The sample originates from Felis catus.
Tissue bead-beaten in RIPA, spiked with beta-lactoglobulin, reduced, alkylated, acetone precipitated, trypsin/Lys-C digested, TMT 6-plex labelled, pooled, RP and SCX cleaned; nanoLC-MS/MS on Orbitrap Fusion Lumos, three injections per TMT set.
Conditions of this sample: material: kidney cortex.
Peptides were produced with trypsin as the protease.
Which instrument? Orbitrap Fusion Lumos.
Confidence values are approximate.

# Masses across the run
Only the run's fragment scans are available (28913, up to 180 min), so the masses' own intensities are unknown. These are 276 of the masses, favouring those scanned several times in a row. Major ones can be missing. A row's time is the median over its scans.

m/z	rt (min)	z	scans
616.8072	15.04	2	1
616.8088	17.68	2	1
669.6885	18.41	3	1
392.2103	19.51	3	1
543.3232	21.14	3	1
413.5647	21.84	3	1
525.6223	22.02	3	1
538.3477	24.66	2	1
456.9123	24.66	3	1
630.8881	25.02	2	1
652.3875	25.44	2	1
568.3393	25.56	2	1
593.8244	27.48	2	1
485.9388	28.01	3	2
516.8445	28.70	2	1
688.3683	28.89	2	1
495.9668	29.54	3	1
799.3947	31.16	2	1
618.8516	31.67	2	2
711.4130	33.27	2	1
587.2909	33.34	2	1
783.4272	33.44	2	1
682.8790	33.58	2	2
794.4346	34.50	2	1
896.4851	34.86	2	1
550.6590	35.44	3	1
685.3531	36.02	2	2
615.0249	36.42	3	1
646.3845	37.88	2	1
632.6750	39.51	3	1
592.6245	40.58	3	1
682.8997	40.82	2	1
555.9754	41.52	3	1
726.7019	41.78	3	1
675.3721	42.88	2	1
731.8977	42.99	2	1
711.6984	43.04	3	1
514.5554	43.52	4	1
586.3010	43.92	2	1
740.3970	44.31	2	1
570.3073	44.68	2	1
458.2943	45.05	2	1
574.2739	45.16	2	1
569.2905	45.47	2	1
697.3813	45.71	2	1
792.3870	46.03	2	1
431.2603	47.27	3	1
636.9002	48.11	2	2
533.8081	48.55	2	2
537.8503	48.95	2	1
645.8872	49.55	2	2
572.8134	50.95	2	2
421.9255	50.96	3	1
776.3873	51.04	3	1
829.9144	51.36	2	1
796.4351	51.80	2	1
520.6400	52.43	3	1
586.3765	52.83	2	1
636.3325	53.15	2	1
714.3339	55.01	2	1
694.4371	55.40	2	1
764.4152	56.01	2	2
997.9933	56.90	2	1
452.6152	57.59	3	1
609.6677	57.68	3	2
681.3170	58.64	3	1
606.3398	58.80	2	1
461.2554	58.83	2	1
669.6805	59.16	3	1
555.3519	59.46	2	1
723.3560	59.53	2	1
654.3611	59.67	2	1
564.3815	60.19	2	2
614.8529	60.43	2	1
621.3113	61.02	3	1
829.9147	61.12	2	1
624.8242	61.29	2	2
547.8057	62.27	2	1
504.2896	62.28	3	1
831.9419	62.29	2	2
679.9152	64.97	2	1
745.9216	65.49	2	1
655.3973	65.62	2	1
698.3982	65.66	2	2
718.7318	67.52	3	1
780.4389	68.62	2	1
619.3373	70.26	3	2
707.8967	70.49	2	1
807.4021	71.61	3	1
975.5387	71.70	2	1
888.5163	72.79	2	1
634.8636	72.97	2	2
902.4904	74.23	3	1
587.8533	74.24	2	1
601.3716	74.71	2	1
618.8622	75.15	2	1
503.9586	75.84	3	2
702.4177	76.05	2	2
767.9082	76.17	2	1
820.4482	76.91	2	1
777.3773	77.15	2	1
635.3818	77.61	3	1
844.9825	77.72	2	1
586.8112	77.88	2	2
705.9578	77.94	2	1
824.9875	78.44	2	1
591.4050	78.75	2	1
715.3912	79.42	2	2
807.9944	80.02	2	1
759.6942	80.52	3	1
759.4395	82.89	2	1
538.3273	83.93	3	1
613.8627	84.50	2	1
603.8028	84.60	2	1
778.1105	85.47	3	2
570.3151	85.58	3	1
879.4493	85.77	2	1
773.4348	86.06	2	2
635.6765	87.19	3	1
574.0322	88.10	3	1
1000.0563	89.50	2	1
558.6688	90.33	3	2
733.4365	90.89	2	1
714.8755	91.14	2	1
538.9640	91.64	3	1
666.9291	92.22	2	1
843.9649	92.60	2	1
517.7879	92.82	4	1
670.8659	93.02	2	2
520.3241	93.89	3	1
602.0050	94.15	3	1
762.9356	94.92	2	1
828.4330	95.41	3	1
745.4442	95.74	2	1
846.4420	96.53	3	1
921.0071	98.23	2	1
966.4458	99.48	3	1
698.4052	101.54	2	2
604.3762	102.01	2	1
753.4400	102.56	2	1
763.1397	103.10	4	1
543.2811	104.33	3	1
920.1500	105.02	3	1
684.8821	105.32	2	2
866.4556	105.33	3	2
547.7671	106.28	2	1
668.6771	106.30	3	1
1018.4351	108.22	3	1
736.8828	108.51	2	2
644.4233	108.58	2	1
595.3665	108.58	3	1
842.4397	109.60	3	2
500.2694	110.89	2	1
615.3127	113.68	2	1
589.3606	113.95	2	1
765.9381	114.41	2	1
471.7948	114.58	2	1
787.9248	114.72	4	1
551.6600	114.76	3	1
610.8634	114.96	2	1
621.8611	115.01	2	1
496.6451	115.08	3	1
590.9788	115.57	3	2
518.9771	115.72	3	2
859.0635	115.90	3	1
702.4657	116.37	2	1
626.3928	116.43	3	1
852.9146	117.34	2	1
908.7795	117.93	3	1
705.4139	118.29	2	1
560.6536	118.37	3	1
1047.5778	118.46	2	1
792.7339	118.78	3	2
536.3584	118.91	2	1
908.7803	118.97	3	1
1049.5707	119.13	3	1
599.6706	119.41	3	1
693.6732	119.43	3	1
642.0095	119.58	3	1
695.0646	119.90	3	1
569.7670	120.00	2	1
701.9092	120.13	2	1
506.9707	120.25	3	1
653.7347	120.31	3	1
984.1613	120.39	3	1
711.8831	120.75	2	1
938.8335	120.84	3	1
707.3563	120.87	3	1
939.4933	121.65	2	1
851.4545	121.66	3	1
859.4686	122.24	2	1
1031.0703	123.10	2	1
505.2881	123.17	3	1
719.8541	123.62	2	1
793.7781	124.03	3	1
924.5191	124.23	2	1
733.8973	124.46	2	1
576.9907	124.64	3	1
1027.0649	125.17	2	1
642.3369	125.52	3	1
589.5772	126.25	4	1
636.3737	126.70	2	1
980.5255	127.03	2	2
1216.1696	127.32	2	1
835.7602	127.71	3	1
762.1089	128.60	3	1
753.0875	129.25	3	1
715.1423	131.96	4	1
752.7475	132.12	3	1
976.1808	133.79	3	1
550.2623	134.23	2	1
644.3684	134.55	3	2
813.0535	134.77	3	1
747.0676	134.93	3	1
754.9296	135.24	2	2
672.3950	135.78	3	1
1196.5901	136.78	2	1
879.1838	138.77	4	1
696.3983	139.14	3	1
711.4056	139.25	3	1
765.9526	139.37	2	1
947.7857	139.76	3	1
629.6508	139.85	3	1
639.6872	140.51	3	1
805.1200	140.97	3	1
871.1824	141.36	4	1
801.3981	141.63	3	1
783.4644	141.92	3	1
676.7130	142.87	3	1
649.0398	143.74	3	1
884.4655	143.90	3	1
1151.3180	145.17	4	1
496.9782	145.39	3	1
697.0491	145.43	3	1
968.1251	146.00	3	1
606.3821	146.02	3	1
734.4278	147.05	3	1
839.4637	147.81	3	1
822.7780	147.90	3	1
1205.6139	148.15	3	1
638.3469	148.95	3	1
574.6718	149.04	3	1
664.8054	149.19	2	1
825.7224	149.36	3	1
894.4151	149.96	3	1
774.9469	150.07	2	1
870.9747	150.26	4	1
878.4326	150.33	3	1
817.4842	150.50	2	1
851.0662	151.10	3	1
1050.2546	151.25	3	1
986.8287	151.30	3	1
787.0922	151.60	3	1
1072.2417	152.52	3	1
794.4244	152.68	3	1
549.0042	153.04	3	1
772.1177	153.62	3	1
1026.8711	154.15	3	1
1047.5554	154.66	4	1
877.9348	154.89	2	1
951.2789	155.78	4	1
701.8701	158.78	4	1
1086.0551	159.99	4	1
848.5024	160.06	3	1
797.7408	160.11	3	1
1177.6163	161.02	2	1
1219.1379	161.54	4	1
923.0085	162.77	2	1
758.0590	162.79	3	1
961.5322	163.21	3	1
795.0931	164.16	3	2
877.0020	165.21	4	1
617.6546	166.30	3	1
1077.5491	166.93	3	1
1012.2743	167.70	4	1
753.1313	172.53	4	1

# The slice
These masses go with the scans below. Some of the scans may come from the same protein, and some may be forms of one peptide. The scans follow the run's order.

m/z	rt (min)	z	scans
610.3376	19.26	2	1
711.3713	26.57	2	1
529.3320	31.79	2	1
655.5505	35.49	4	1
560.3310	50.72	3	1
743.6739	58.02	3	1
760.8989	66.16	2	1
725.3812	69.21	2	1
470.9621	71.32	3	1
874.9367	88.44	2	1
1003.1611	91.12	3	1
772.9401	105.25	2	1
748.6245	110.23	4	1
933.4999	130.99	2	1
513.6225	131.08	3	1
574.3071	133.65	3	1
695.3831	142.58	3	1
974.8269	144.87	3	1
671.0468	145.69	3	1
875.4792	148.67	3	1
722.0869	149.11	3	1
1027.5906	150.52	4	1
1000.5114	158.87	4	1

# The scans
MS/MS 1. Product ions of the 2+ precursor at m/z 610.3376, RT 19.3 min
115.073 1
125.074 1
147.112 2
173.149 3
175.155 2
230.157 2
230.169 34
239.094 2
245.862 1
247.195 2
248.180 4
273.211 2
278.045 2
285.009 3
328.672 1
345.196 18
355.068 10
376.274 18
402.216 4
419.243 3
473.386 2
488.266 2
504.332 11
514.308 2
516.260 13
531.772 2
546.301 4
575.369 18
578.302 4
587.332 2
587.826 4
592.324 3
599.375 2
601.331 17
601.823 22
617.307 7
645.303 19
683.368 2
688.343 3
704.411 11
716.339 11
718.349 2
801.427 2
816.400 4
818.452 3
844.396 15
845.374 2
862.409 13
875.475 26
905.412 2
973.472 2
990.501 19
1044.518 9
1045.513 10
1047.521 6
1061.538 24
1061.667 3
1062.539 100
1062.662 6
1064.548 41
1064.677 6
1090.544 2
Top hit: [TMT6plex]-DGQDAAGK[TMT6plex] (prob. 0.60)
Peak annotations: 230.169 (tag ion) | 345.196 (b1) | 376.274 (y1) | 402.216 (b2) | 504.332 (y3) | 575.369 (y4) | 601.331 (precursor-H2O^2) | 601.823 (precursor-NH3^2) | 617.307 (a4) | 645.303 (b4) | 688.343 (a5) | 716.339 (b5) | 801.427 (y6-NH3) | 816.400 (a7) | 818.452 (y6) | 844.396 (b7) | 875.475 (y7)

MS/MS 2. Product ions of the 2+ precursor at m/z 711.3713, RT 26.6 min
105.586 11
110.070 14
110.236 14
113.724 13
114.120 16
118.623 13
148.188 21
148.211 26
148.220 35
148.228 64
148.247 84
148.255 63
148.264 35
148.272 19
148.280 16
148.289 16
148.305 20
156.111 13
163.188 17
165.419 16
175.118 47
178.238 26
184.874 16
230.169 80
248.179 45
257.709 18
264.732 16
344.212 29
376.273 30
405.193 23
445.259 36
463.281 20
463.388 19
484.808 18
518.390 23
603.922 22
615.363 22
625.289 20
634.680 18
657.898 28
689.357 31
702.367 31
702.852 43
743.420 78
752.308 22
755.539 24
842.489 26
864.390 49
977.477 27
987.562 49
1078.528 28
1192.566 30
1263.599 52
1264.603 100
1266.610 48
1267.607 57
Top hit: [TMT6plex]-NTLGQVSC[Carbamidomethyl]SAR (prob. 0.99)
Source protein: Myosin light chain kinase, smooth muscle (MYLK, A0ABI7XTJ0)
Peak annotations: 175.118 (y1) | 230.169 (tag ion) | 344.212 (b1) | 445.259 (b2) | 615.363 (b4) | 702.367 (precursor-H2O^2) | 702.852 (precursor-NH3^2) | 743.420 (b5) | 842.489 (b6) | 864.390 (y8) | 977.477 (y9) | 1078.528 (y10)

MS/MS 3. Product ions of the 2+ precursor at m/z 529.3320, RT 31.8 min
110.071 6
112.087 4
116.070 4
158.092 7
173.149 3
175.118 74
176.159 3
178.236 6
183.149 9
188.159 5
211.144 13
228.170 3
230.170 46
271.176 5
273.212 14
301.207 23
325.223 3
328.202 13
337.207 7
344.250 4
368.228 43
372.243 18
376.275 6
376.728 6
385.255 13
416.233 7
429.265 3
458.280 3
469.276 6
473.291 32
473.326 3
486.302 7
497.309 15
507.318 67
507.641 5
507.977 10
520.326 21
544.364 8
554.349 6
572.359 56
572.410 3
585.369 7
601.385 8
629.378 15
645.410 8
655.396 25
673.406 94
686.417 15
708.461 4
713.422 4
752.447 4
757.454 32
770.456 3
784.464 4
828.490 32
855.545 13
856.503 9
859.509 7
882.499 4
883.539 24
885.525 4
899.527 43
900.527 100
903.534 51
Top hit: [TMT6plex]-AATVTPLR (prob. 0.99)
Source protein: proton-translocating NAD(P)(+) transhydrogenase (NNT, A0ABI7ZK95)
Peak annotations: 112.087 (immonium R-NH3) | 158.092 (y1-NH3) | 175.118 (y1) | 183.149 (internal PL-CO) | 211.144 (internal PL) | 230.170 (tag ion) | 271.176 (y2-NH3) | 273.212 (a1) | 301.207 (b1) | 344.250 (a2) | 368.228 (y3-NH3) | 372.243 (b2) | 385.255 (y3) | 469.276 (y4-NH3) | 473.291 (b3) | 486.302 (y4) | 520.326 (precursor-H2O^2) | 544.364 (a4) | 554.349 (b4-H2O) | 572.359 (b4) | 585.369 (y5) | 645.410 (a5) | 655.396 (b5-H2O) | 673.406 (b5) | 686.417 (y6) | 752.447 (b6-H2O) | 757.454 (y7) | 770.456 (b6) | 855.545 (a7) | 883.539 (b7)

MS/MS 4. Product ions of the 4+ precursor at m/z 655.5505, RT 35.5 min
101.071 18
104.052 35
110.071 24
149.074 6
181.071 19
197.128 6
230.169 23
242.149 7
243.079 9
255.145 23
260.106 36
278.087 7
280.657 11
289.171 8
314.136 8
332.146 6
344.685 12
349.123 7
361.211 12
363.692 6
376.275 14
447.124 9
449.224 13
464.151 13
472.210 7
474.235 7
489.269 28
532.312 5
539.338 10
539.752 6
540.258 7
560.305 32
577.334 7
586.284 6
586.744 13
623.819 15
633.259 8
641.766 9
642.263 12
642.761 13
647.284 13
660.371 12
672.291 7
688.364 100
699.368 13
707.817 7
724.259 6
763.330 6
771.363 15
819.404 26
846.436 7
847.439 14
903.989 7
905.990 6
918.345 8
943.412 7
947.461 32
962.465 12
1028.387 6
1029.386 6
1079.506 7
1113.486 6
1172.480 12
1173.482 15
Top hit: [TMT6plex]-MQAQMQMQLQGGDGDGGAHGHHV (prob. 0.99)
Source protein: Septin (SEPTIN2, A0ABI7XG04)
Peak annotations: 101.071 (immonium Q) | 104.052 (immonium M) | 110.071 (immonium H) | 230.169 (tag ion) | 242.149 (internal QL) | 255.145 (y2) | 260.106 (internal QM) | 332.146 (internal HGH) | 361.211 (b1) | 449.224 (y4) | 472.210 (y10^2) | 489.269 (b2) | 532.312 (a3) | 560.305 (b3) | 586.284 (y5) | 586.744 (y13^2) | 641.766 (y14-H2O^2) | 642.263 (y14-NH3^2) | 642.761 (y14-NH3^2 13C) | 660.371 (a4) | 688.364 (b4) | 771.363 (y8) | 819.404 (b5) | 943.412 (y10) | 947.461 (b6) | 1172.480 (y13) | 1173.482 (y13 13C)

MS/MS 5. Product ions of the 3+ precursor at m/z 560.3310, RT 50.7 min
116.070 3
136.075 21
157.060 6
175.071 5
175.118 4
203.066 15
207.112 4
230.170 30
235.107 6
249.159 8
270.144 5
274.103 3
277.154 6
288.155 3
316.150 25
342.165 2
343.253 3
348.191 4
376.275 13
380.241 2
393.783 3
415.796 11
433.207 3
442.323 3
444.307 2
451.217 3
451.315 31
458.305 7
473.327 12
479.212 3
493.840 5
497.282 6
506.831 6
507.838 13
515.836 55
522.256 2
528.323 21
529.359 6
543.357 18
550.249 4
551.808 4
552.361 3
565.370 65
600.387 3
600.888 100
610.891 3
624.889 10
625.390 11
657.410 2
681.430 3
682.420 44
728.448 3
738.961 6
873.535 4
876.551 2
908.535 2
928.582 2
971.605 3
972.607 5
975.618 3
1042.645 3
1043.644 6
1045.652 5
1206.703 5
Top hit: SDLYAVEAK[TMT6plex]K[TMT6plex]P (prob. 0.99)
Source protein: Omega-amidase NIT2 (NIT2, A0ABI7X8I0)
Peak annotations: 116.070 (y1) | 136.075 (immonium Y) | 175.071 (a2) | 203.066 (b2) | 207.112 (internal YA-CO) | 230.170 (tag ion) | 235.107 (internal YA) | 249.159 (internal LY-CO) | 277.154 (internal LY) | 288.155 (a3) | 316.150 (b3) | 348.191 (internal LYA) | 415.796 (y3^2) | 451.217 (a4) | 451.315 (y4^2) | 473.327 (y2) | 479.212 (b4) | 506.831 (y5-H2O^2) | 515.836 (y5^2) | 522.256 (a5) | 550.249 (b5) | 565.370 (y6^2) | 600.888 (y7^2) | 657.410 (internal VEAK[TMT6plex]) | 682.420 (y8^2) | 738.961 (y9^2)

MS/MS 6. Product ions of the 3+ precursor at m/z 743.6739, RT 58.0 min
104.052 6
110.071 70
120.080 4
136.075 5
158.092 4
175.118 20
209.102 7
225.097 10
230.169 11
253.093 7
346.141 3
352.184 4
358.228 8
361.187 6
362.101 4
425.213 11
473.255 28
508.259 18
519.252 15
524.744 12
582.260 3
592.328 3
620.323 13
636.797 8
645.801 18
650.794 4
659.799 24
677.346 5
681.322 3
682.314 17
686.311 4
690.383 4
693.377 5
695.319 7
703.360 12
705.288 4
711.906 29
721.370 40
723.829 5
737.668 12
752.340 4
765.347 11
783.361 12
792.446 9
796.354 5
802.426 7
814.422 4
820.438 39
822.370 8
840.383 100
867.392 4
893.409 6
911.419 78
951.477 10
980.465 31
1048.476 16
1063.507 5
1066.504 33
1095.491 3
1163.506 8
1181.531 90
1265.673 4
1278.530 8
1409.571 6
Top hit: [TMT6plex]-QDFTVMDDHAGTYGTGER (prob. 0.99)
Source protein: Microtubule-associated protein (MAPT, A0ABI7XER1)
Peak annotations: 104.052 (immonium M) | 110.071 (immonium H) | 120.080 (immonium F) | 136.075 (immonium Y) | 158.092 (y1-NH3) | 175.118 (y1) | 209.102 (internal HA) | 225.097 (internal DH-CO) | 230.169 (tag ion) | 253.093 (internal DH) | 346.141 (internal VMD) | 358.228 (b1) | 362.101 (internal MDD) | 473.255 (b2) | 519.252 (y5) | 524.744 (y10^2) | 582.260 (y11^2) | 592.328 (a3) | 620.323 (b3) | 650.794 (b9-H2O^2) | 659.799 (b9^2) | 682.314 (y6) | 686.311 (b10-H2O^2) | 693.377 (a4) | 695.319 (b10^2) | 703.360 (b4-H2O) | 705.288 (y13^2) | 721.370 (b4) | 723.829 (b11^2) | 737.668 (precursor-H2O^3) | 765.347 (y7-H2O) | 783.361 (y7) | 792.446 (a5) | 802.426 (b5-H2O) | 820.438 (b5) | 822.370 (y8-H2O) | 840.383 (y8) | 893.409 (y9-H2O) | 911.419 (y9) | 951.477 (b6) | 1048.476 (y10) | 1066.504 (b7) | 1163.506 (y11) | 1181.531 (b8) | 1278.530 (y12) | 1409.571 (y13)

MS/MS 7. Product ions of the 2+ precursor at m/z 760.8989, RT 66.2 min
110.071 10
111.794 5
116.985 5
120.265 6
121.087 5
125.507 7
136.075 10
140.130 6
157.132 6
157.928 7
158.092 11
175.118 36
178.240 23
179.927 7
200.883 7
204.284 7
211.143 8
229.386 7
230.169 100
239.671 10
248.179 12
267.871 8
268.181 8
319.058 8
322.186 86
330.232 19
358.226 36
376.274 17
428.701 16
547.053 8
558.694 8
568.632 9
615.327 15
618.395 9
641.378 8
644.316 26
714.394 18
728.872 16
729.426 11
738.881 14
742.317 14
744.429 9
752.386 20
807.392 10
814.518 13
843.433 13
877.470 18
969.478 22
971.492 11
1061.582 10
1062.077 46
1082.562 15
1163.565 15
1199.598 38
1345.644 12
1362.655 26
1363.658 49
Top hit: [TMT6plex]-QQEVEQLDFR (prob. 0.99)
Source protein: Myosin light chain kinase, smooth muscle (MYLK, A0ABI7XTJ0)
Peak annotations: 158.092 (y1-NH3) | 175.118 (y1) | 230.169 (tag ion) | 322.186 (y2) | 330.232 (a1) | 358.226 (b1) | 615.327 (b3) | 714.394 (b4) | 752.386 (precursor-NH3^2) | 807.392 (y6) | 843.433 (b5) | 971.492 (b6) | 1163.565 (y9) | 1199.598 (b8)

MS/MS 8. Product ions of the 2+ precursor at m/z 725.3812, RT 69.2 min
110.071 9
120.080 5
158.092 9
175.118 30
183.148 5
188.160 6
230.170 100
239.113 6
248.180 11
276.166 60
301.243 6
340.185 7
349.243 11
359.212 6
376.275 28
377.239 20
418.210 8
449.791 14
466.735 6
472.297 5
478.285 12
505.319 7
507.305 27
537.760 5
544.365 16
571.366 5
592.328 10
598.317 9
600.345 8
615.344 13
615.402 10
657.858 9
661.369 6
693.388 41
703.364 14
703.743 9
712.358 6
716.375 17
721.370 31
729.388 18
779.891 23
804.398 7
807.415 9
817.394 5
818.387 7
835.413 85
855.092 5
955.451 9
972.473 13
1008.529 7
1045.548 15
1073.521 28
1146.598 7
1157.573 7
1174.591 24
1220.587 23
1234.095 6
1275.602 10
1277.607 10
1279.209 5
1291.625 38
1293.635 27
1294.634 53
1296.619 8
Top hit: [TMT6plex]-FTNENPLETR (prob. 0.99)
Source protein: Sodium/potassium-transporting ATPase subunit alpha (ATP1A1, A0ABI8A2Q4)
Peak annotations: 120.080 (immonium F) | 158.092 (y1-NH3) | 175.118 (y1) | 230.170 (tag ion) | 276.166 (y2) | 340.185 (internal PLE) | 349.243 (a1) | 377.239 (b1) | 478.285 (b2) | 592.328 (b3) | 598.317 (y5-NH3) | 615.344 (y5) | 703.364 (b4-H2O) | 712.358 (y6-NH3) | 716.375 (precursor-H2O^2) | 721.370 (b4) | 729.388 (y6) | 807.415 (a5) | 817.394 (b5-H2O) | 818.387 (b5-NH3) | 835.413 (b5) | 955.451 (y8-NH3) | 972.473 (y8) | 1045.548 (b7) | 1073.521 (y9) | 1146.598 (a8) | 1157.573 (b8-NH3) | 1174.591 (b8)

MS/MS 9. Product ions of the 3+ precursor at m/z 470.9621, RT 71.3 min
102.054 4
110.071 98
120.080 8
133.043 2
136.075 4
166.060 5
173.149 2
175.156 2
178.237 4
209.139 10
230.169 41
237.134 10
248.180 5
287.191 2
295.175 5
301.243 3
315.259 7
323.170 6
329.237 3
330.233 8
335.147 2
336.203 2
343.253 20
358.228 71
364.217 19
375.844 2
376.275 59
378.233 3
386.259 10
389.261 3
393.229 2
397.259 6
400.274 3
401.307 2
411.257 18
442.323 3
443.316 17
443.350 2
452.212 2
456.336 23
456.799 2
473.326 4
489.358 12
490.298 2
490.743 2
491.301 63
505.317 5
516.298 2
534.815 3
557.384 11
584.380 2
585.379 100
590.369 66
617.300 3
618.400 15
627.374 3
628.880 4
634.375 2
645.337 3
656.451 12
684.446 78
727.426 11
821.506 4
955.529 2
Top hit: [TMT6plex]-ILEVHVDK[TMT6plex] (prob. 0.99)
Source protein: DnaJ heat shock protein family (Hsp40) member A2 (DNAJA2, A0ABI7W6J3)
Peak annotations: 102.054 (immonium E) | 110.071 (immonium H) | 209.139 (internal VH-CO) | 230.169 (tag ion) | 237.134 (internal VH) | 315.259 (a1) | 336.203 (internal VHV) | 343.253 (b1) | 364.217 (y4^2) | 376.275 (y1) | 411.257 (b5^2) | 456.336 (b2) | 491.301 (y2) | 534.815 (y7^2) | 557.384 (a3) | 585.379 (b3) | 590.369 (y3) | 656.451 (a4) | 684.446 (b4) | 727.426 (y4) | 821.506 (b5) | 955.529 (y6)

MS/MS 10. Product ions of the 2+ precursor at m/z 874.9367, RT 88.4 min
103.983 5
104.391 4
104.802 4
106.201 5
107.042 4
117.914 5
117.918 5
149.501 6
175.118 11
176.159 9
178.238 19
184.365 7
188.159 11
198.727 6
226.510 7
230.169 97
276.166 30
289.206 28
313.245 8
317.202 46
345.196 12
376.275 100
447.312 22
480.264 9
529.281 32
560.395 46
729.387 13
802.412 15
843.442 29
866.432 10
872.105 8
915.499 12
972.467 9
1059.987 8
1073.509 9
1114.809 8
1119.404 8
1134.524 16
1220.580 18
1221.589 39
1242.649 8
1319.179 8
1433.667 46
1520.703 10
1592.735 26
Compared with scan 8, the neutral mass is about 299.11 Da heavier. The peaks in common include scan 8's y1, y2, y6, y8 and y9. Moved by the same mass: that scan's b5 to 1134.524 (b8 here).
Top hit: [TMT6plex]-SPDFTNENPLETR (prob. 0.99)
Source protein: Sodium/potassium-transporting ATPase subunit alpha (ATP1A1, A0ABI8A2Q4)
Peak annotations: 175.118 (y1) | 230.169 (tag ion) | 276.166 (y2) | 289.206 (a1) | 317.202 (b1) | 529.281 (b3) | 729.387 (y6) | 972.467 (y8) | 1073.509 (y9) | 1134.524 (b8) | 1220.580 (y10)

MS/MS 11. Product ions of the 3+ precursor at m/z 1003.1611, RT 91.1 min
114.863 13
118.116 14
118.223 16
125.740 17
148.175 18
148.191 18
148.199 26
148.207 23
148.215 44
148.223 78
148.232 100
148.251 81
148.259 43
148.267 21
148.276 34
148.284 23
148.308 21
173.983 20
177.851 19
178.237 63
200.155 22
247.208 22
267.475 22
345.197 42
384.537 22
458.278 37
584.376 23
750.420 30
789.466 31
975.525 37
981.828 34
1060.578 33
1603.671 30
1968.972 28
Top hit: [TMT6plex]-DLPSQGSYTLM[Oxidation]QDHEGDVDQGLK[TMT6plex] (prob. 0.60)
Source protein: Microtubule-associated protein (MAPT, A0ABI7XER1), if the peptide is right
Peak annotations: 345.197 (b1) | 458.278 (b2) | 789.466 (y5) | 981.828 (precursor-CH4SO^3) | 1060.578 (y8)

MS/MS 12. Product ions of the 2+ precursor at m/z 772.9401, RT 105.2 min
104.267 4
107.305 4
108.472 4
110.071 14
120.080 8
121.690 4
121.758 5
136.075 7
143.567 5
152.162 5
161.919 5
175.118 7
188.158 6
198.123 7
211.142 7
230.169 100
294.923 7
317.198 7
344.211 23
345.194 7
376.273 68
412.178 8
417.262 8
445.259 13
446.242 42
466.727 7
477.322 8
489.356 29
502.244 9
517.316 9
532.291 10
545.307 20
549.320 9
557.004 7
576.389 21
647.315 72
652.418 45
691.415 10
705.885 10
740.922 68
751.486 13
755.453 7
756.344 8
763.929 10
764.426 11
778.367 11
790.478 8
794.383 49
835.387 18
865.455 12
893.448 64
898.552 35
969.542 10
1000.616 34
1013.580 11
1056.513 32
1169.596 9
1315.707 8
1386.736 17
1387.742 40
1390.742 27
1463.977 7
Top hit: [TMT6plex]-NTSDFVYLK[TMT6plex] (prob. 0.99)
Source protein: Disks large homolog 1 (DLG1, A0ABI7X870)
Peak annotations: 120.080 (immonium F) | 136.075 (immonium Y) | 230.169 (tag ion) | 344.211 (b1) | 376.273 (y1) | 417.262 (a2) | 445.259 (b2) | 489.356 (y2) | 532.291 (b3) | 647.315 (b4) | 652.418 (y3) | 751.486 (y4) | 763.929 (precursor-H2O^2) | 764.426 (precursor-NH3^2) | 794.383 (b5) | 865.455 (a6) | 893.448 (b6) | 898.552 (y5) | 1013.580 (y6) | 1056.513 (b7) | 1169.596 (b8)

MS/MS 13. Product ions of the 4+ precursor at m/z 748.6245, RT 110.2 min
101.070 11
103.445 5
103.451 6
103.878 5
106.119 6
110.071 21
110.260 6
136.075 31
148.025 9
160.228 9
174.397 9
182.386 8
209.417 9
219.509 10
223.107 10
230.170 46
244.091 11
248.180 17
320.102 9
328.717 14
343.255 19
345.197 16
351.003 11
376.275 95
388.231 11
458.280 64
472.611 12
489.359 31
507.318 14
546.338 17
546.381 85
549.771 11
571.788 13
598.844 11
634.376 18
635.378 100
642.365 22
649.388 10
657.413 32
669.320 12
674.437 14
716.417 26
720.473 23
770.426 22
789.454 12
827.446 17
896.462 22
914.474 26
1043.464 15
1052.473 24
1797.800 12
Top hit: [TMT6plex]-DLPSQGSYTLMQDHEGDVDQGLK[TMT6plex] (prob. 0.99)
Source protein: Microtubule-associated protein (MAPT, A0ABI7XER1)
Peak annotations: 101.070 (immonium Q) | 110.071 (immonium H) | 136.075 (immonium Y) | 230.170 (tag ion) | 244.091 (internal QD) | 345.197 (b1) | 376.275 (y1) | 458.280 (b2) | 489.359 (y2) | 546.381 (y3) | 642.365 (b4) | 657.413 (y4-NH3) | 674.437 (y4) | 770.426 (b5) | 827.446 (b6) | 896.462 (b7-H2O) | 914.474 (b7) | 1043.464 (b17-H2O^2) | 1052.473 (b17^2)

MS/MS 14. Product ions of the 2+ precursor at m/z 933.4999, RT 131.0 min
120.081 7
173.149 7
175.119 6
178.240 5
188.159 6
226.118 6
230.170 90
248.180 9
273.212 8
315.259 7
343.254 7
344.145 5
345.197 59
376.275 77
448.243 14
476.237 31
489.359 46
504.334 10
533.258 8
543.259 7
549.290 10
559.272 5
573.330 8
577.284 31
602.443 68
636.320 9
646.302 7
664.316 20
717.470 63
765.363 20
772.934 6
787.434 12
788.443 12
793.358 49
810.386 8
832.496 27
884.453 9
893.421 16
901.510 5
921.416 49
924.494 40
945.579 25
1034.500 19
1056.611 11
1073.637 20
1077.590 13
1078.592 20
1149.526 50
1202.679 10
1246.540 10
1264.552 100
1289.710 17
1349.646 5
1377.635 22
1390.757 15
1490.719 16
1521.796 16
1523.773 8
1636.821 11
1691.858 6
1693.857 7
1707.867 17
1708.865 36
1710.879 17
Top hit: [TMT6plex]-DMTSEQLDDILK[TMT6plex] (prob. 0.99)
Source protein: Sodium/potassium-transporting ATPase subunit alpha (ATP1A1, A0ABI8A2Q4)
Peak annotations: 230.170 (tag ion) | 344.145 (internal LDD) | 345.197 (b1) | 376.275 (y1) | 448.243 (a2) | 476.237 (b2) | 489.359 (y2) | 549.290 (a3) | 559.272 (b3-H2O) | 577.284 (b3) | 602.443 (y3) | 636.320 (a4) | 646.302 (b4-H2O) | 664.316 (b4) | 717.470 (y4) | 765.363 (a5) | 793.358 (b5) | 832.496 (y5) | 893.421 (a6) | 921.416 (b6) | 924.494 (precursor-H2O^2) | 945.579 (y6) | 1034.500 (b7) | 1056.611 (y7-NH3) | 1073.637 (y7) | 1149.526 (b8) | 1202.679 (y8) | 1246.540 (b9-H2O) | 1264.552 (b9) | 1289.710 (y9) | 1349.646 (a10) | 1377.635 (b10) | 1390.757 (y10) | 1490.719 (b11) | 1521.796 (y11)

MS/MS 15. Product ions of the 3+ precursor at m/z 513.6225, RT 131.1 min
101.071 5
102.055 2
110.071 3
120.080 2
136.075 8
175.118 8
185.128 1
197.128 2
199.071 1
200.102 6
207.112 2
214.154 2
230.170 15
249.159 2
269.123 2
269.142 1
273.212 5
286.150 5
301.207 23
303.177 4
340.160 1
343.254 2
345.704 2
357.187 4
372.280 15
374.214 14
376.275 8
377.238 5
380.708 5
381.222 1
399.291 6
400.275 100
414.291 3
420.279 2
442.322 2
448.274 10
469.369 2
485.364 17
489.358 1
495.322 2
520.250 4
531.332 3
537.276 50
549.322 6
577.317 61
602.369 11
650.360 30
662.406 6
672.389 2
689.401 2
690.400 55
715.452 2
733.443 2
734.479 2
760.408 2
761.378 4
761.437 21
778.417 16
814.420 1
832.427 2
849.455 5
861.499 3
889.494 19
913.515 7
Top hit: [TMT6plex]-FAELAQIYAQR (prob. 0.99)
Source protein: Omega-amidase NIT2 (NIT2, A0ABI7X8I0)
Peak annotations: 101.071 (immonium Q) | 102.055 (immonium E) | 120.080 (immonium F) | 136.075 (immonium Y) | 175.118 (y1) | 185.128 (internal LA) | 200.102 (internal AQ) | 230.170 (tag ion) | 269.142 (y4^2) | 286.150 (y2-NH3) | 303.177 (y2) | 357.187 (y3-NH3) | 374.214 (y3) | 377.238 (b1) | 420.279 (a2) | 448.274 (b2) | 520.250 (y4-NH3) | 537.276 (y4) | 549.322 (a3) | 577.317 (b3) | 650.360 (y5) | 662.406 (a4) | 672.389 (b4-H2O) | 690.400 (b4) | 733.443 (a5) | 761.437 (b5) | 778.417 (y6) | 832.427 (y7-NH3) | 849.455 (y7) | 861.499 (a6) | 889.494 (b6)

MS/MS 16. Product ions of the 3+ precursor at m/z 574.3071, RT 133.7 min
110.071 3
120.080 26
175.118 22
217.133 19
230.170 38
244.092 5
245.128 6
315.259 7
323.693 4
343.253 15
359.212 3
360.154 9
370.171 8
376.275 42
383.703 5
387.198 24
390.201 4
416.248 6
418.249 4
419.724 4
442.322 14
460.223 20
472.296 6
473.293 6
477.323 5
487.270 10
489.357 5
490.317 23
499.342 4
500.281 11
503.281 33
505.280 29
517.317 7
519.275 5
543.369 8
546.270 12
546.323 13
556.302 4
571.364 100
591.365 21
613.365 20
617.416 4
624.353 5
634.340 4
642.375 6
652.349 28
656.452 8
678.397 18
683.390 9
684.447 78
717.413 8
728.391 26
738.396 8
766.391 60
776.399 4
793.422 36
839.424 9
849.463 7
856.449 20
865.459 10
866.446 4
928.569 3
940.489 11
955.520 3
Top hit: [TMT6plex]-STSFNVQDLLPDR (prob. 0.99)
Source protein: Myosin light chain kinase, smooth muscle (MYLK, A0ABI7XTJ0)
Peak annotations: 120.080 (immonium F) | 175.118 (y1) | 230.170 (tag ion) | 370.171 (y3-NH3) | 387.198 (y3) | 418.249 (b2) | 419.724 (y7-H2O^2) | 487.270 (b3-H2O) | 500.281 (y4) | 505.280 (b3) | 613.365 (y5) | 624.353 (a4) | 634.340 (b4-H2O) | 652.349 (b4) | 728.391 (y6) | 738.396 (a5) | 766.391 (b5) | 839.424 (y7-NH3) | 856.449 (y7) | 865.459 (b6) | 955.520 (y8)

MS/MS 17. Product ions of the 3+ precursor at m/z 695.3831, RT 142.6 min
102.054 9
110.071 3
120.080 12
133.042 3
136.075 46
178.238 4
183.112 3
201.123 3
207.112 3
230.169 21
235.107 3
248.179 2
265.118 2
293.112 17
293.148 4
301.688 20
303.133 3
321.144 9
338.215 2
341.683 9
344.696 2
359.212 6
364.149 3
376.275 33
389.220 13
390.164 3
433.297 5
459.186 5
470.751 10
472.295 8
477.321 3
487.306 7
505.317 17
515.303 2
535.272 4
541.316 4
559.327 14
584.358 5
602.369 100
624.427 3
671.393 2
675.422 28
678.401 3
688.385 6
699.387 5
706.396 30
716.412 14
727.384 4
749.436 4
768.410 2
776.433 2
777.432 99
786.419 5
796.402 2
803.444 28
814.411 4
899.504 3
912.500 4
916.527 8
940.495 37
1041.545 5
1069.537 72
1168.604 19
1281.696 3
Top hit: [TMT6plex]-EISFAYEVLSNPEK[TMT6plex] (prob. 0.99)
Source protein: DnaJ heat shock protein family (Hsp40) member A2 (DNAJA2, A0ABI7W6J3)
Peak annotations: 102.054 (immonium E) | 120.080 (immonium F) | 136.075 (immonium Y) | 183.112 (internal IS-H2O) | 201.123 (internal IS) | 207.112 (internal SF-CO) | 230.169 (tag ion) | 235.107 (internal SF) | 265.118 (internal YE-CO) | 293.112 (internal YE) | 301.688 (y3^2) | 359.212 (b1) | 364.149 (internal AYE) | 376.275 (y1) | 472.295 (b2) | 487.306 (y2-H2O) | 505.317 (y2) | 541.316 (b3-H2O) | 559.327 (b3) | 584.358 (y3-H2O) | 602.369 (y3) | 678.401 (a4) | 688.385 (b4-H2O) | 699.387 (y4-NH3) | 706.396 (b4) | 716.412 (y4) | 749.436 (a5) | 777.432 (b5) | 786.419 (y5-NH3) | 803.444 (y5) | 899.504 (y6-NH3) | 912.500 (a6) | 916.527 (y6) | 940.495 (b6) | 1041.545 (a7) | 1069.537 (b7) | 1168.604 (b8) | 1281.696 (b9)

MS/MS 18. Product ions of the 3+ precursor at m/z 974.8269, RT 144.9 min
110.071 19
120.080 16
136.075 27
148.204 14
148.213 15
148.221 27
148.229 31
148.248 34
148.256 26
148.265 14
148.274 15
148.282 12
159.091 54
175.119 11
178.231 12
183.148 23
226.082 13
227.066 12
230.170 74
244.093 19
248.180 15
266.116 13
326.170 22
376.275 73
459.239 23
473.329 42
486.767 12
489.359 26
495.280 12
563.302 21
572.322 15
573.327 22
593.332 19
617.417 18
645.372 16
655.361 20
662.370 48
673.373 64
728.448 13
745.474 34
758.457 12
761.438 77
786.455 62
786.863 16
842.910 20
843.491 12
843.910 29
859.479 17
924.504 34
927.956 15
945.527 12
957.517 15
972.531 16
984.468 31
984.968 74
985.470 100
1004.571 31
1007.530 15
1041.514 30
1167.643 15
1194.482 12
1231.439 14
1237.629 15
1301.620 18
Top hit: [TMT6plex]-GFEVVYM[Oxidation]TEPIDEYC[Carbamidomethyl]VQQLK[TMT6plex] (prob. 0.99)
Source protein: Histidine kinase/HSP90-like ATPase domain-containing protein (HSP90AB1, A0ABI7XV76)
Peak annotations: 120.080 (immonium F) | 136.075 (immonium Y) | 230.170 (tag ion) | 326.170 (internal PID) | 376.275 (y1) | 489.359 (y2) | 563.302 (b3) | 617.417 (y3) | 662.370 (b4) | 728.448 (y4-NH3) | 745.474 (y4) | 761.438 (b5) | 924.504 (b6) | 1004.571 (y6) | 1167.643 (y7) | 1237.629 (b9-CH4SO) | 1301.620 (b9)

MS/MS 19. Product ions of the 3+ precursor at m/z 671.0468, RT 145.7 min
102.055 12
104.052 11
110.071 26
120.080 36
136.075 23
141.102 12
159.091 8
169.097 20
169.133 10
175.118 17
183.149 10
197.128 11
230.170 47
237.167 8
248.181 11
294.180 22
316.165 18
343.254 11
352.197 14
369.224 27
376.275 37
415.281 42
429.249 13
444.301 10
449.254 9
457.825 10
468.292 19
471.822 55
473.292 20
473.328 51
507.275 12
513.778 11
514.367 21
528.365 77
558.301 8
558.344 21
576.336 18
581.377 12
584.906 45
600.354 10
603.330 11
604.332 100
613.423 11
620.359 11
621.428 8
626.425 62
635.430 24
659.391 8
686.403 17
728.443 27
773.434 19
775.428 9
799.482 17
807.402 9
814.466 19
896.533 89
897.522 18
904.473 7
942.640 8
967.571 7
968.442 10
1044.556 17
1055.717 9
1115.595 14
Top hit: [TMT6plex]-VGSMPLTEAPAFIVPPR (prob. 0.99)
Source protein: Myosin light chain kinase, smooth muscle (MYLK, A0ABI7XTJ0)
Peak annotations: 102.055 (immonium E) | 104.052 (immonium M) | 120.080 (immonium F) | 175.118 (y1) | 230.170 (tag ion) | 294.180 (internal VPP) | 316.165 (internal PAF) | 352.197 (y3-NH3) | 369.224 (y3) | 429.249 (internal PAFI) | 468.292 (y4) | 473.292 (b3) | 576.336 (a4) | 581.377 (y5) | 604.332 (b4) | 728.443 (y6) | 799.482 (y7) | 814.466 (b6) | 896.533 (y8) | 967.571 (y9) | 1044.556 (b8) | 1115.595 (b9)

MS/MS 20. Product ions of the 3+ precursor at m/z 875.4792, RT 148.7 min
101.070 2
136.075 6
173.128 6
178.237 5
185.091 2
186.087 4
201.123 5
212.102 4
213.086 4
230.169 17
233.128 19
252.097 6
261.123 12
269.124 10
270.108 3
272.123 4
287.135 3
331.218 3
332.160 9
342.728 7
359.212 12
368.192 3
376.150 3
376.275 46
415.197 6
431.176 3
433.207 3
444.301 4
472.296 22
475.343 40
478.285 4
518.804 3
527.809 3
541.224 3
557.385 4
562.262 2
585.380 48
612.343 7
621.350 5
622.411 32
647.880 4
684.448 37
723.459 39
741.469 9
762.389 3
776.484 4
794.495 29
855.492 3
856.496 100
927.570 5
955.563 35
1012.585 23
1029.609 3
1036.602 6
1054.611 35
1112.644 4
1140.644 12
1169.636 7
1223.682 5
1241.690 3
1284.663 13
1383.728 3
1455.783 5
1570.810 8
Top hit: [TMT6plex]-EILVGDVGQTVDDPYATFVK[TMT6plex] (prob. 0.99)
Source protein: ADF-H domain-containing protein (MANF, A0ABI7ZQ15)
Peak annotations: 101.070 (immonium Q) | 136.075 (immonium Y) | 173.128 (internal TV-CO) | 185.091 (internal DP-CO) | 186.087 (internal GQ) | 201.123 (internal TV) | 213.086 (internal DP) | 230.169 (tag ion) | 233.128 (internal PY-CO) | 261.123 (internal PY) | 269.124 (internal GQT-H2O) | 272.123 (internal VGD) | 287.135 (internal GQT) | 331.218 (a1) | 332.160 (internal PYA) | 359.212 (b1) | 376.150 (internal DPY) | 376.275 (y1) | 431.176 (internal TVDD) | 433.207 (internal PYAT) | 444.301 (a2) | 472.296 (b2) | 475.343 (y2) | 518.804 (y7-H2O^2) | 527.809 (y7^2) | 557.385 (a3) | 585.380 (b3) | 622.411 (y3) | 684.448 (b4) | 723.459 (y4) | 741.469 (b5) | 776.484 (y5-H2O) | 794.495 (y5) | 856.496 (b6) | 927.570 (a7) | 955.563 (b7) | 1012.585 (b8) | 1036.602 (y7-H2O) | 1054.611 (y7) | 1112.644 (a9) | 1140.644 (b9) | 1169.636 (y8) | 1223.682 (b10-H2O) | 1241.690 (b10) | 1284.663 (y9) | 1383.728 (y10) | 1455.783 (b12) | 1570.810 (b13)

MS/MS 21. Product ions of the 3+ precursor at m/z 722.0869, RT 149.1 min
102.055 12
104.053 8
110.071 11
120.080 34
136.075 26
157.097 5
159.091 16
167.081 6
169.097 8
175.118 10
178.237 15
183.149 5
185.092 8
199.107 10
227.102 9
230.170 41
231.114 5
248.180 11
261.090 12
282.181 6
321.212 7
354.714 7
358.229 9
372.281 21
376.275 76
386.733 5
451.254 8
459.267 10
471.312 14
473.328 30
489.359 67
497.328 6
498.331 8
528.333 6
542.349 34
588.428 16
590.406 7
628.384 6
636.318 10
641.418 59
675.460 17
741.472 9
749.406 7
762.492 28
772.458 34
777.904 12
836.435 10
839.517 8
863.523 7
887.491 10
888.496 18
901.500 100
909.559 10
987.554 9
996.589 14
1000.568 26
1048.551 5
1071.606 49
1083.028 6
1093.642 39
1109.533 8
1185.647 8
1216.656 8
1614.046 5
Top hit: [TMT6plex]-QLAVMEVAPSFSSVLK[TMT6plex] (prob. 0.99)
Source protein: Myosin light chain kinase, smooth muscle (MYLK, A0ABI7XTJ0)
Peak annotations: 102.055 (immonium E) | 104.053 (immonium M) | 120.080 (immonium F) | 157.097 (internal PS-CO) | 167.081 (internal PS-H2O) | 169.097 (internal AP) | 185.092 (internal PS) | 230.170 (tag ion) | 231.114 (internal VM) | 261.090 (internal ME) | 358.229 (b1) | 376.275 (y1) | 471.312 (b2) | 489.359 (y2) | 542.349 (b3) | 588.428 (y3) | 641.418 (b4) | 675.460 (y4) | 762.492 (y5) | 772.458 (b5) | 901.500 (b6) | 909.559 (y6) | 996.589 (y7) | 1000.568 (b7) | 1071.606 (b8) | 1093.642 (y8)

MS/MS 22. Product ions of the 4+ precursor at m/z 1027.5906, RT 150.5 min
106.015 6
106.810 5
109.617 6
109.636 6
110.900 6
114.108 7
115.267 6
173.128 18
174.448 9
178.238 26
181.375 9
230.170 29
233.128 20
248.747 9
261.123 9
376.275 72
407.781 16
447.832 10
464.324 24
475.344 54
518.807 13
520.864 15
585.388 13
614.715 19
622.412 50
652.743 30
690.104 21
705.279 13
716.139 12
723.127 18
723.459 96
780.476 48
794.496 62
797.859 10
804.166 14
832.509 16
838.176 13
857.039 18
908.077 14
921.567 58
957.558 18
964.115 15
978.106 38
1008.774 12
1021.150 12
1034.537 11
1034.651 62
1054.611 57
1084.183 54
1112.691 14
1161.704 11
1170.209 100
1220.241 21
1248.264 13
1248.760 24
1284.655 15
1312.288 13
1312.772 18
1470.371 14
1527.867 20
Against scan 20, this peptide measures about 1482.92 Da heavier. Recurring here: scan 20's y1, y2, y3, y4, y5, y7 and y9.
Top hit: [TMT6plex]-K[TMT6plex]NIILEEGK[TMT6plex]EILVGDVGQTVDDPYATFVK[TMT6plex] (prob. 0.99)
Source protein: ADF-H domain-containing protein (MANF, A0ABI7ZQ15)
Peak annotations: 230.170 (tag ion) | 233.128 (internal PY-CO) | 261.123 (internal PY) | 376.275 (y1) | 407.781 (b3^2) | 464.324 (b4^2) | 475.344 (y2) | 518.807 (y7-H2O^2) | 520.864 (b5^2) | 585.388 (b6^2) | 614.715 (b10^3) | 622.412 (y3) | 690.104 (b12^3) | 723.127 (b13^3) | 723.459 (y4) | 780.476 (b15^3) | 794.496 (y5) | 832.509 (b17^3) | 857.039 (b9^2) | 921.567 (b10^2) | 957.558 (y6) | 978.106 (b11^2) | 1034.651 (b12^2) | 1054.611 (y7) | 1084.183 (b13^2) | 1112.691 (b14^2) | 1161.704 (b15-NH3^2) | 1170.209 (b15^2) | 1248.264 (b17^2) | 1248.760 (b17^2 13C) | 1284.655 (y9) | 1312.288 (b18^2)

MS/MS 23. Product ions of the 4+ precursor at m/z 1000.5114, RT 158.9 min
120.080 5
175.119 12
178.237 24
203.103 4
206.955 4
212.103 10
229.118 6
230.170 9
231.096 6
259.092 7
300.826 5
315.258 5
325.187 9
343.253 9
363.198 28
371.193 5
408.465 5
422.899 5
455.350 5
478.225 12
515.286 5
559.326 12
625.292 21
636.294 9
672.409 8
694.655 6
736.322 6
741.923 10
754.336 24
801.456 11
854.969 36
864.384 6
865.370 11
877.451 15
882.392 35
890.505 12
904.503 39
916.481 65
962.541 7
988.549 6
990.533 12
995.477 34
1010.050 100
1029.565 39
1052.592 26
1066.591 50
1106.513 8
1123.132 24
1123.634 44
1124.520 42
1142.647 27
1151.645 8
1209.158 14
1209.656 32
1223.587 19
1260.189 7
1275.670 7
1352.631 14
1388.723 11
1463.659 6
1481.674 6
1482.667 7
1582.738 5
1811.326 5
Top hit: [TMT6plex]-LSELEDLLPSRPEVPNIIGDTEEVELQEFDSTR (prob. 0.99)
Source protein: DnaJ heat shock protein family (Hsp40) member A2 (DNAJA2, A0ABI7W6J3)
Peak annotations: 120.080 (immonium F) | 175.119 (y1) | 203.103 (internal TE-CO) | 212.103 (internal PN) | 229.118 (internal DL) | 230.170 (tag ion) | 231.096 (internal TE) | 259.092 (internal EE) | 315.258 (a1) | 325.187 (internal PNI) | 343.253 (b1) | 363.198 (y3) | 371.193 (internal ELQ) | 478.225 (y4) | 559.326 (b3) | 625.292 (y5) | 672.409 (b4) | 736.322 (y6-H2O) | 741.923 (b11^2) | 754.336 (y6) | 801.456 (b5) | 854.969 (b13^2) | 864.384 (y7-H2O) | 865.370 (y7-NH3) | 882.392 (y7) | 904.503 (b14^2) | 916.481 (b6) | 995.477 (y8) | 1010.050 (b16^2) | 1029.565 (b7) | 1066.591 (b17^2) | 1106.513 (y9-H2O) | 1123.132 (b18^2) | 1123.634 (b18^2 13C) | 1124.520 (y9) | 1142.647 (b8) | 1151.645 (b19^2) | 1209.158 (b20^2) | 1209.656 (b20^2 13C) | 1223.587 (y10) | 1352.631 (y11) | 1388.723 (b23^2) | 1463.659 (y12-H2O) | 1481.674 (y12) | 1482.667 (y12 13C)

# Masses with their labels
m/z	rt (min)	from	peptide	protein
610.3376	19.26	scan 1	[TMT6plex]-DGQDAAGK[TMT6plex] (uncertain)	-
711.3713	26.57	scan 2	[TMT6plex]-NTLGQVSC[Carbamidomethyl]SAR	MYLK
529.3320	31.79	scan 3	[TMT6plex]-AATVTPLR	NNT
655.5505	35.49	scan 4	[TMT6plex]-MQAQMQMQLQGGDGDGGAHGHHV	SEPTIN2
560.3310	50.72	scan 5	SDLYAVEAK[TMT6plex]K[TMT6plex]P	NIT2
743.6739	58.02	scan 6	[TMT6plex]-QDFTVMDDHAGTYGTGER	MAPT
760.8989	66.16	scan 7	[TMT6plex]-QQEVEQLDFR	MYLK
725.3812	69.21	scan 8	[TMT6plex]-FTNENPLETR	ATP1A1
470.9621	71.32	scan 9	[TMT6plex]-ILEVHVDK[TMT6plex]	DNAJA2
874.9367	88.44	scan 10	[TMT6plex]-SPDFTNENPLETR	ATP1A1
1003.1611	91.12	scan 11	[TMT6plex]-DLPSQGSYTLM[Oxidation]QDHEGDVDQGLK[TMT6plex] (uncertain)	MAPT, if the peptide is right
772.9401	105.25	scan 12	[TMT6plex]-NTSDFVYLK[TMT6plex]	DLG1
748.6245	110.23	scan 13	[TMT6plex]-DLPSQGSYTLMQDHEGDVDQGLK[TMT6plex]	MAPT
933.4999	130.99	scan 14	[TMT6plex]-DMTSEQLDDILK[TMT6plex]	ATP1A1
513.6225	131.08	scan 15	[TMT6plex]-FAELAQIYAQR	NIT2
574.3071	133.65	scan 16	[TMT6plex]-STSFNVQDLLPDR	MYLK
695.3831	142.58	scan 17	[TMT6plex]-EISFAYEVLSNPEK[TMT6plex]	DNAJA2
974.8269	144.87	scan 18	[TMT6plex]-GFEVVYM[Oxidation]TEPIDEYC[Carbamidomethyl]VQQLK[TMT6plex]	HSP90AB1
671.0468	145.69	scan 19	[TMT6plex]-VGSMPLTEAPAFIVPPR	MYLK
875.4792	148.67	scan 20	[TMT6plex]-EILVGDVGQTVDDPYATFVK[TMT6plex]	MANF
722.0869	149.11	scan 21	[TMT6plex]-QLAVMEVAPSFSSVLK[TMT6plex]	MYLK
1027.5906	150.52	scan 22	[TMT6plex]-K[TMT6plex]NIILEEGK[TMT6plex]EILVGDVGQTVDDPYATFVK[TMT6plex]	MANF
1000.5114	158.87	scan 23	[TMT6plex]-LSELEDLLPSRPEVPNIIGDTEEVELQEFDSTR	DNAJA2

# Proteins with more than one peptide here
- Scans 2, 7, 16, 19 and 21: 5 peptides of Myosin light chain kinase, smooth muscle (MYLK, A0ABI7XTJ0). These scans cover residues 35-51, 517-532, 598-608, 900-909 and 1517-1529 of its 2047 residues.
- Scans 5 and 15: 2 peptides of Omega-amidase NIT2 (NIT2, A0ABI7X8I0). These scans cover residues 156-166 and 264-274 of its 274 residues.
- Scans 6 and 13: 2 peptides of Microtubule-associated protein (MAPT, A0ABI7XER1). These scans cover residues 6-23 and 25-47 of its 446 residues. Scan 11 may belong here too.
- Scans 8, 10 and 14: 3 peptides of Sodium/potassium-transporting ATPase subunit alpha (ATP1A1, A0ABI8A2Q4). These scans cover residues 258-270 and 702-713 of its 1075 residues.
- Scans 9, 17 and 23: 3 peptides of DnaJ heat shock protein family (Hsp40) member A2 (DNAJA2, A0ABI7W6J3). These scans cover residues 56-69, 223-230 and 355-387 of its 419 residues.
- Scans 20 and 22: 2 peptides of ADF-H domain-containing protein (MANF, A0ABI7ZQ15). These scans cover residues 89-117 of its 210 residues.